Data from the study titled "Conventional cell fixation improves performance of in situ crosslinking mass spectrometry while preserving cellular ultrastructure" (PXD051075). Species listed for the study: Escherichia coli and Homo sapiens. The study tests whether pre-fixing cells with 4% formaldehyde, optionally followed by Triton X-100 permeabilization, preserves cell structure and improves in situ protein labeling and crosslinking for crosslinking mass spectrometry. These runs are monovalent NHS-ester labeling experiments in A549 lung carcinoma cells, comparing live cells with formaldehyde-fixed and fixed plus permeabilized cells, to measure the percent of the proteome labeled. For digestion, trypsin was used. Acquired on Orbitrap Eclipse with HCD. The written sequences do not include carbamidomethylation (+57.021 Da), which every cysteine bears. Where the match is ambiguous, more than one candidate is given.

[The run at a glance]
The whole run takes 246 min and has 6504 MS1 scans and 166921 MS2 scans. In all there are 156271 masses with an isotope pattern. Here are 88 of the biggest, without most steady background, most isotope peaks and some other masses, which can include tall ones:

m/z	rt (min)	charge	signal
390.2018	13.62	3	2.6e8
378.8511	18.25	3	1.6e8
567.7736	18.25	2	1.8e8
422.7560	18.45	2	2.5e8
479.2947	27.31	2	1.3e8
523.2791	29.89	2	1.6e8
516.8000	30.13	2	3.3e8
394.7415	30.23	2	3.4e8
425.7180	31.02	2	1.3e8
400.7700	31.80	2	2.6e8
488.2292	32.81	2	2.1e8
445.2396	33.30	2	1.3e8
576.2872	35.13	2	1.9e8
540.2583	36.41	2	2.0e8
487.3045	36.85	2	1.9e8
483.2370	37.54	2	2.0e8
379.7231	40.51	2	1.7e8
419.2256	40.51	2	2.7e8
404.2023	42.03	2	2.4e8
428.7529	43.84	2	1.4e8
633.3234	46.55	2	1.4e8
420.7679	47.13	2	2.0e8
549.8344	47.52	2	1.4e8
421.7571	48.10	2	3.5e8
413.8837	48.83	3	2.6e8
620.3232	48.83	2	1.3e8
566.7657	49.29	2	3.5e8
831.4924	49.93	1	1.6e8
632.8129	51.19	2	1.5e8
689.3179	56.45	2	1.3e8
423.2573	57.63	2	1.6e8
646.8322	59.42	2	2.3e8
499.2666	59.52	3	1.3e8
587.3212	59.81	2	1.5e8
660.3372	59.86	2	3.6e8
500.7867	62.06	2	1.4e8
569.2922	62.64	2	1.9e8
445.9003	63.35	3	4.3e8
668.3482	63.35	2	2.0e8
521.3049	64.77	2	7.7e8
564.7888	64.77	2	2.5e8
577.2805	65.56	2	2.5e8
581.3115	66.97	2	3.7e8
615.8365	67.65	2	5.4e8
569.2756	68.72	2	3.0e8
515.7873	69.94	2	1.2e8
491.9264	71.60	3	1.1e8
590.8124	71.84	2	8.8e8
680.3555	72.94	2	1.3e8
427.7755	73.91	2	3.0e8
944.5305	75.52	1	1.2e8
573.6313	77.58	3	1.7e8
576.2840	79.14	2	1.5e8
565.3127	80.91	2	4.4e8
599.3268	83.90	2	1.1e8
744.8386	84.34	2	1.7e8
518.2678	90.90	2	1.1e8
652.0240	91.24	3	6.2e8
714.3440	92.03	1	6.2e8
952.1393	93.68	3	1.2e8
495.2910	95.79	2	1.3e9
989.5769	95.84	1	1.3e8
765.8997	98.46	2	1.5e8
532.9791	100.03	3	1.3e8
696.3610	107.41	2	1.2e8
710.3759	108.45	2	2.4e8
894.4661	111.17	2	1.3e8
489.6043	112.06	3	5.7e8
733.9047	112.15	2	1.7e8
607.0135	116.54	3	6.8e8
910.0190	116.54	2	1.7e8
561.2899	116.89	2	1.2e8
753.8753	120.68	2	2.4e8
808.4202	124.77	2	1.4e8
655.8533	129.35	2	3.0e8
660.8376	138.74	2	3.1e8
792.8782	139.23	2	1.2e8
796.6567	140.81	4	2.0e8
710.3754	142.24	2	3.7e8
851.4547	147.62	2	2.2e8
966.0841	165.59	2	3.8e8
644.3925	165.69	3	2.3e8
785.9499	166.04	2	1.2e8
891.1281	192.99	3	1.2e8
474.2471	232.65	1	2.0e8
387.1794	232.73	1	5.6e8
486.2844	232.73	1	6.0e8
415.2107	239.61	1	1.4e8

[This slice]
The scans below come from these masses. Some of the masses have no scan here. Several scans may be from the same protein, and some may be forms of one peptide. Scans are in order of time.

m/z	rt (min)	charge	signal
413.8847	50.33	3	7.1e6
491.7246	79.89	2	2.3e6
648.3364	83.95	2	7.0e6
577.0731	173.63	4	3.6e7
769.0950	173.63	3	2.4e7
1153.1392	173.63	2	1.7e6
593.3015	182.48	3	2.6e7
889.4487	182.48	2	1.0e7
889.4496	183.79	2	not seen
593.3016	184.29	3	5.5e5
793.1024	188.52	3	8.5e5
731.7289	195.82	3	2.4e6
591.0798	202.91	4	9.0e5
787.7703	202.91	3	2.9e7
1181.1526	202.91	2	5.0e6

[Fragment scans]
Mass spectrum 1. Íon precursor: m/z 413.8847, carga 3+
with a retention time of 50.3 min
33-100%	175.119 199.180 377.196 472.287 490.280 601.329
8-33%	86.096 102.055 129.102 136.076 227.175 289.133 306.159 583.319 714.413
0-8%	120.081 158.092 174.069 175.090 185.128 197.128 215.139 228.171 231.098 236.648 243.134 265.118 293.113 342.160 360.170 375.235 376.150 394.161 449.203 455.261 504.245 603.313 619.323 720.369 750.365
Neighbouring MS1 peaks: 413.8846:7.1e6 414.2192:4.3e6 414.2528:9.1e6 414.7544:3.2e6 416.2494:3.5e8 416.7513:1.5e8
Putative peptide: VKYETELAMR, very high, 98%
Peak labels: 86.096 immonium L/I | 102.055 immonium E | 136.076 immonium Y | 158.092 y1-NH3 | 175.119 y1 | 228.171 b2 | 289.133 y2-NH3 | 306.159 y2 | 360.170 y3-NH3 | 376.150 int. YET-H2O | 377.196 y3 | 394.161 int. YET | 490.280 y4 | 603.313 b5-H2O | 619.323 y5 | 720.369 y6 | 750.365 b6

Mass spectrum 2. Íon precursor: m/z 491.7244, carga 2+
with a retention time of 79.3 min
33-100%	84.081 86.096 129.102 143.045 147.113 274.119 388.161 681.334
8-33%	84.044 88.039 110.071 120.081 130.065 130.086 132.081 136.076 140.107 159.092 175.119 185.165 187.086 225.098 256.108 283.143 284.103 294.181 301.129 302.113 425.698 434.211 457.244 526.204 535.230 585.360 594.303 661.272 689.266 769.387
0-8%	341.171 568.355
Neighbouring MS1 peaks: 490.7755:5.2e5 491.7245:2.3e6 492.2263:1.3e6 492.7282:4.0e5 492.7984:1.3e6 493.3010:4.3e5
Putative peptide: DWSHYFK, very high, 99%
Peak labels: 84.081 immonium K-NH3 | 88.039 a1 | 110.071 immonium H | 120.081 immonium F | 129.102 y1-H2O | 130.086 y1-NH3 | 136.076 immonium Y | 147.113 y1 | 159.092 immonium W | 225.098 int. SH | 274.119 a2 | 284.103 b2-H2O | 294.181 y2 | 301.129 int. HY | 302.113 b2 | 341.171 y5^2 | 388.161 int. SHY | 425.698 y6-NH3^2 | 434.211 y6^2 | 457.244 y3 | 526.204 b4 | 535.230 int. SHYF | 594.303 y4 | 661.272 a5 | 681.334 y5 | 689.266 b5

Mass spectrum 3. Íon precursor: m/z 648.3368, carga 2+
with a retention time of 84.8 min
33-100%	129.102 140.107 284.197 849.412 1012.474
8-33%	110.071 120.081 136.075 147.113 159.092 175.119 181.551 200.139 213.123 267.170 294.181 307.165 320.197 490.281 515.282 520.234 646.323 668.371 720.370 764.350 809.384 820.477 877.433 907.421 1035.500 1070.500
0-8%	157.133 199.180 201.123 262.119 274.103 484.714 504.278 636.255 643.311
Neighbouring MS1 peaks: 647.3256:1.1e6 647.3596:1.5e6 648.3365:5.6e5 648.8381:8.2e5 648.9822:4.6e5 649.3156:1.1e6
Compared with scan 1, this peptide measures about 56.03 Da heavier. Recurring here: scan 1's y1, y4 and y6. Moved by the same mass: that scan's b2 to 284.197.
Putative peptide: VK(prop)YETELAMR, high, 90%
Peak labels: 136.075 immonium Y | 175.119 y1 | 267.170 b2-NH3 | 284.197 b2 | 490.281 y4 | 720.370 y6 | 849.412 y7 | 1012.474 y8

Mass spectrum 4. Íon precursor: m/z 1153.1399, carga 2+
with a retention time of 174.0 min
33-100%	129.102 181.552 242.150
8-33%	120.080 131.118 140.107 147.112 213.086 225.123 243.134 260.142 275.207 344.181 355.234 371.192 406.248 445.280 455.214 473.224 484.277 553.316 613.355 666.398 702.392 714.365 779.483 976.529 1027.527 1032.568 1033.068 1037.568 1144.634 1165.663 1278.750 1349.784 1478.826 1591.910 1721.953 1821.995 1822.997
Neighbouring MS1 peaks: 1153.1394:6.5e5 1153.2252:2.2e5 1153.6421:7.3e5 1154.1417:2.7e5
Putative peptide: LQLETEIEALKEELLFMKK, very high, 99%
Peak labels: 120.080 immonium F | 129.102 y1-H2O | 147.112 y1 | 225.123 b2-NH3 | 242.150 b2 | 243.134 int. LE | 260.142 int. MK | 275.207 y2 | 344.181 int. LET | 355.234 b3 | 371.192 int. QLE | 406.248 y3 | 473.224 int. LETE | 484.277 b4 | 553.316 y4 | 666.398 y5 | 714.365 b6 | 779.483 y6 | 1027.527 b9 | 1032.568 y17^2 | 1033.068 y17^2 isotope | 1037.568 y8 | 1144.634 p-NH3^2 | 1165.663 y9 | 1278.750 y10 | 1349.784 y11 | 1478.826 y12 | 1591.910 y13 | 1821.995 y15 | 1822.997 y15 isotope

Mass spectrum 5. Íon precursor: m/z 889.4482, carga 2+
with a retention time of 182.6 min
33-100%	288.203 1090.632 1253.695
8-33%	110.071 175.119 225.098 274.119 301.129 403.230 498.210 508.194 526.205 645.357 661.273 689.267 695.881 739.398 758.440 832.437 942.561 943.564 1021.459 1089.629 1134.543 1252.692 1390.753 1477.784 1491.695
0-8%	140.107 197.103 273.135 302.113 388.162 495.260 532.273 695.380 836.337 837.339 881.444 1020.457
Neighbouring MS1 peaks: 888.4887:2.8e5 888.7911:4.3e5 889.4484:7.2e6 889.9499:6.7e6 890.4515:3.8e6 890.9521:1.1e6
Against scan 2, the neutral mass is about 795.45 Da heavier. Recurring here: that scan's b2, b4 and b5. Shifted by that mass: scan 2's y1 to 942.561 (y7 here), y2 to 1089.629 (y8 here), y3 to 1252.692 (y9 here).
Putative peptide: DWSHYFK(prop)IIEDLR, high, 90%
Peak labels: 110.071 immonium H | 175.119 y1 | 197.103 int. SH-CO | 225.098 int. SH | 273.135 int. HY-CO | 274.119 a2 | 288.203 y2 | 301.129 int. HY | 302.113 b2 | 388.162 int. SHY | 403.230 y3 | 495.260 int. YFK(prop) | 498.210 a4 | 508.194 b4-H2O | 526.205 b4 | 532.273 y4 | 645.357 y5 | 661.273 a5 | 689.267 b5 | 695.380 y10^2 | 758.440 y6 | 836.337 b6 | 942.561 y7 | 1020.457 b7 | 1089.629 y8 | 1252.692 y9

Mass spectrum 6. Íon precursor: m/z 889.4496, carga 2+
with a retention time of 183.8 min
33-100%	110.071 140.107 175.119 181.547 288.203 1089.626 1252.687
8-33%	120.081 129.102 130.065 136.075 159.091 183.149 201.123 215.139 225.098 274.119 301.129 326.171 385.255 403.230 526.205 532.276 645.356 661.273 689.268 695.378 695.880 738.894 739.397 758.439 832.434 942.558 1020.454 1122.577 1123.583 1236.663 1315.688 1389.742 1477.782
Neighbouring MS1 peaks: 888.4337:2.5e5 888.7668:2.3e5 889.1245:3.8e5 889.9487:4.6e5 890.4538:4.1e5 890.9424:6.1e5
Same precursor as scan 5. Shared peaks include that scan's y3, y4, y5, y6, y7, y8, y9 and y10^2.
Putative peptide: DWSHYFK(prop)IIEDLR, high, 90%
Peak labels: 110.071 immonium H | 120.081 immonium F | 136.075 immonium Y | 159.091 immonium W | 175.119 y1 | 225.098 int. SH | 274.119 a2 | 288.203 y2 | 301.129 int. HY | 403.230 y3 | 526.205 b4 | 532.276 y4 | 645.356 y5 | 661.273 a5 | 689.268 b5 | 695.378 y10^2 | 695.880 y10^2 isotope | 738.894 y11^2 | 739.397 y11^2 isotope | 758.439 y6 | 942.558 y7 | 1020.454 b7 | 1089.626 y8 | 1252.687 y9 | 1389.742 y10

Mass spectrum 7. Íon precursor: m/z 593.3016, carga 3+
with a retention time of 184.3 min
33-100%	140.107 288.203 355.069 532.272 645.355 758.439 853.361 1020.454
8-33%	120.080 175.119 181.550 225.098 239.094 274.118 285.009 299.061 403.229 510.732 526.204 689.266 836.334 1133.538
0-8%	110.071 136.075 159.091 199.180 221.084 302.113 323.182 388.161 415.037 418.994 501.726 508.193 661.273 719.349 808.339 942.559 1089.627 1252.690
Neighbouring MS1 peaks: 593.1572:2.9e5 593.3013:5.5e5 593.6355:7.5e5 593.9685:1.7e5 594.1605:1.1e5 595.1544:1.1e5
Same neutral mass as scan 5, in a different charge state, but 2 min later. Shared peaks include that scan's y2, y3, y4, y5, y6, y7, y8 and y9.
Putative peptide: DWSHYFK(prop)IIEDLR, high, 90%
Peak labels: 110.071 immonium H | 120.080 immonium F | 136.075 immonium Y | 159.091 immonium W | 175.119 y1 | 225.098 int. SH | 274.118 a2 | 288.203 y2 | 302.113 b2 | 323.182 y5^2 | 388.161 int. SHY | 403.229 y3 | 501.726 b7-H2O^2 | 508.193 b4-H2O | 510.732 b7^2 | 526.204 b4 | 532.272 y4 | 645.355 y5 | 661.273 a5 | 689.266 b5 | 758.439 y6 | 808.339 a6 | 836.334 b6 | 942.559 y7 | 1020.454 b7 | 1089.627 y8 | 1133.538 b8 | 1252.690 y9

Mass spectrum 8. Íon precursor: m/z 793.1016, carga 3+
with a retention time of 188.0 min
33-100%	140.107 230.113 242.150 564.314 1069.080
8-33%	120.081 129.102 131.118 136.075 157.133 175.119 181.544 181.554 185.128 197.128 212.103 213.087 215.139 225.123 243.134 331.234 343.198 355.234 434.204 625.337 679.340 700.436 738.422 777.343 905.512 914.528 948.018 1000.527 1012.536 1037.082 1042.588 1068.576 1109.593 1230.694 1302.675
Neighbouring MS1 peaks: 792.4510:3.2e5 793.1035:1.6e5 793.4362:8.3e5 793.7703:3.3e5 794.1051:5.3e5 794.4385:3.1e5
Putative peptide: LQLETEIEALKEELLFM(ox)K(prop)K, low, 40% or another sequence or form, low, 60%
Peak labels: 120.081 immonium F | 129.102 y1-H2O | 225.123 b2-NH3 | 242.150 b2 | 331.234 y2 | 355.234 b3 | 625.337 y4 | 738.422 y5 | 1068.576 y17^2 | 1109.593 y8

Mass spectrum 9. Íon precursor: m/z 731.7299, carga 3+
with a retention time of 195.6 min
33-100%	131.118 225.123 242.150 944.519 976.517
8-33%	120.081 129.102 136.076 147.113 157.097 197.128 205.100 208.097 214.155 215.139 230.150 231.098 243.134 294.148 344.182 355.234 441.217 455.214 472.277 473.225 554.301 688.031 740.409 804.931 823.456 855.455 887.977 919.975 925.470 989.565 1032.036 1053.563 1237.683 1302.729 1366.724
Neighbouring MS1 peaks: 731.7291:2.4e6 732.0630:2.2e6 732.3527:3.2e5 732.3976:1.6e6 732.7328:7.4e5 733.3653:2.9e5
Against scan 4, the neutral mass is about 112.10 Da lighter. Recurring here: scan 4's b2, b3 and y1. Moved by the same mass: scan 4's y3 to 294.148 (y2 here), y4 to 441.217 (y3 here), y5 to 554.301 (y4 here), y8 to 925.470 (y7 here), y9 to 1053.563 (y8 here).
Putative peptide: LQLETEIEALKEELLFM(ox)K, very high, 99%
Peak labels: 120.081 immonium F | 129.102 y1-H2O | 147.113 y1 | 214.155 a2 | 215.139 int. LE-CO | 225.123 b2-NH3 | 230.150 y2-CH4SO | 231.098 int. ET | 242.150 b2 | 243.134 int. LE | 294.148 y2 | 344.182 int. LET | 355.234 b3 | 441.217 y3 | 473.225 int. LETE | 554.301 y4 | 740.409 y12^2 | 804.931 y13^2 | 823.456 y14-CH4SO^2 | 855.455 y14^2 | 887.977 y15-CH4SO^2 | 919.975 y15^2 | 925.470 y7 | 944.519 y16-CH4SO^2 | 976.517 y16^2 | 989.565 y8-CH4SO | 1032.036 y17-NH3^2 | 1053.563 y8 | 1237.683 y10 | 1302.729 y11-CH4SO | 1366.724 y11

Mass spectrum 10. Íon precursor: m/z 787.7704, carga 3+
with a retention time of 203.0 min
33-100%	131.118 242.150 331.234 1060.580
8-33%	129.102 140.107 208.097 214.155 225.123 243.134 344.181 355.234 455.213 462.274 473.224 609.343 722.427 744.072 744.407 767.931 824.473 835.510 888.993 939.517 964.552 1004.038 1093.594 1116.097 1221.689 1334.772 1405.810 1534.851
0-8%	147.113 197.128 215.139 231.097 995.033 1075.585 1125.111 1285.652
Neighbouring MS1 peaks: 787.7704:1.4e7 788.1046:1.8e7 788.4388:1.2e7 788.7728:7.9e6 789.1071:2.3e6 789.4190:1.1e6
Relative to scan 4, this peptide measures about 56.02 Da heavier. The peaks in common include scan 4's b2, b3 and y1. Shifted by that mass: that scan's y2 to 331.234, y3 to 462.274, y4 to 609.343, y5 to 722.427, y6 to 835.510.
Putative peptide: LQLETEIEALKEELLFMK(prop)K, high, 90%
Peak labels: 129.102 y1-H2O | 147.113 y1 | 214.155 a2 | 215.139 int. LE-CO | 225.123 b2-NH3 | 231.097 int. ET | 242.150 b2 | 243.134 int. LE | 331.234 y2 | 344.181 int. LET | 355.234 b3 | 462.274 y3 | 473.224 int. LETE | 609.343 y4 | 722.427 y5 | 767.931 y12^2 | 824.473 y13^2 | 835.510 y6 | 888.993 y14^2 | 939.517 y15^2 | 964.552 y7 | 995.033 y16-H2O^2 | 1004.038 y16^2 | 1060.580 y17^2 | 1075.585 y8-H2O | 1093.594 y8 | 1116.097 y18-NH3^2 | 1221.689 y9 | 1334.772 y10 | 1405.810 y11 | 1534.851 y12

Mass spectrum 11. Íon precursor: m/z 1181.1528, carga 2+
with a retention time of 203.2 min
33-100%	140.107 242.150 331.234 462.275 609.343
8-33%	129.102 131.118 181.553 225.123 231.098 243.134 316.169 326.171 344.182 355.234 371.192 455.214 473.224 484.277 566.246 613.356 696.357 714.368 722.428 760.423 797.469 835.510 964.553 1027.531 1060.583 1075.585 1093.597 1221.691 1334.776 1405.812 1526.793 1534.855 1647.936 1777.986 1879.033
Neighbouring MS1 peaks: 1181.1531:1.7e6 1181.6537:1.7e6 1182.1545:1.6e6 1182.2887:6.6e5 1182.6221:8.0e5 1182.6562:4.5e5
The same neutral mass as scan 10, in a different charge state and at about the same time. The peaks in common include scan 10's y6, y7, y8, y9, y10, y11, y12 and y17^2.
Putative peptide: LQLETEIEALKEELLFMK(prop)K, high, 90%
Peak labels: 129.102 y1-H2O | 225.123 b2-NH3 | 231.098 int. ET | 242.150 b2 | 243.134 int. LE | 316.169 int. MK(prop) | 326.171 int. LET-H2O | 331.234 y2 | 344.182 int. LET | 355.234 b3 | 371.192 int. QLE | 462.275 y3 | 473.224 int. LETE | 484.277 b4 | 609.343 y4 | 696.357 b6-H2O | 714.368 b6 | 722.428 y5 | 835.510 y6 | 964.553 y7 | 1027.531 b9 | 1060.583 y17^2 | 1075.585 y8-H2O | 1093.597 y8 | 1221.691 y9 | 1334.776 y10 | 1405.812 y11 | 1526.793 b13 | 1534.855 y12 | 1647.936 y13

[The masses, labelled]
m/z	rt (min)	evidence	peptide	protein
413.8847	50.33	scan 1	VKYETELAMR	KRT18 (or a close relative)
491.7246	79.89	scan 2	DWSHYFK	KRT18 (or a close relative)
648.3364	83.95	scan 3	VK(prop)YETELAMR	KRT18 (or a close relative)
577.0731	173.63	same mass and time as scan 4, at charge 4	LQLETEIEALKEELLFMKK	KRT18 (or a close relative)
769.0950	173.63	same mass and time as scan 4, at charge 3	LQLETEIEALKEELLFMKK	KRT18 (or a close relative)
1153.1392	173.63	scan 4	LQLETEIEALKEELLFMKK	KRT18 (or a close relative)
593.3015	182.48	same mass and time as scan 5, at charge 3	DWSHYFK(prop)IIEDLR	KRT18 (or a close relative)
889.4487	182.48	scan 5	DWSHYFK(prop)IIEDLR	KRT18 (or a close relative)
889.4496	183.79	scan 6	DWSHYFK(prop)IIEDLR	KRT18 (or a close relative)
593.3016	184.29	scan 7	DWSHYFK(prop)IIEDLR	KRT18 (or a close relative)
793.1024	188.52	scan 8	LQLETEIEALKEELLFM(ox)K(prop)K (only a guess)	KRT18 (or a close relative), if the peptide is right
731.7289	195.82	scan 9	LQLETEIEALKEELLFM(ox)K	KRT18 (or a close relative)
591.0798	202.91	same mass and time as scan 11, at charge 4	LQLETEIEALKEELLFMK(prop)K	KRT18 (or a close relative)
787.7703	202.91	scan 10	LQLETEIEALKEELLFMK(prop)K	KRT18 (or a close relative)
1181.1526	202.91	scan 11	LQLETEIEALKEELLFMK(prop)K	KRT18 (or a close relative)

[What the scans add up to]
- Scans 1, 2, 3, 4, 5, 6, 7, 9, 10 and 11: 5 peptides of Keratin, type I cytoskeletal 18 (KRT18, P05783). These scans cover residues 125-137, 166-175 and 197-215 of its 430 residues. Scan 8 may belong here too.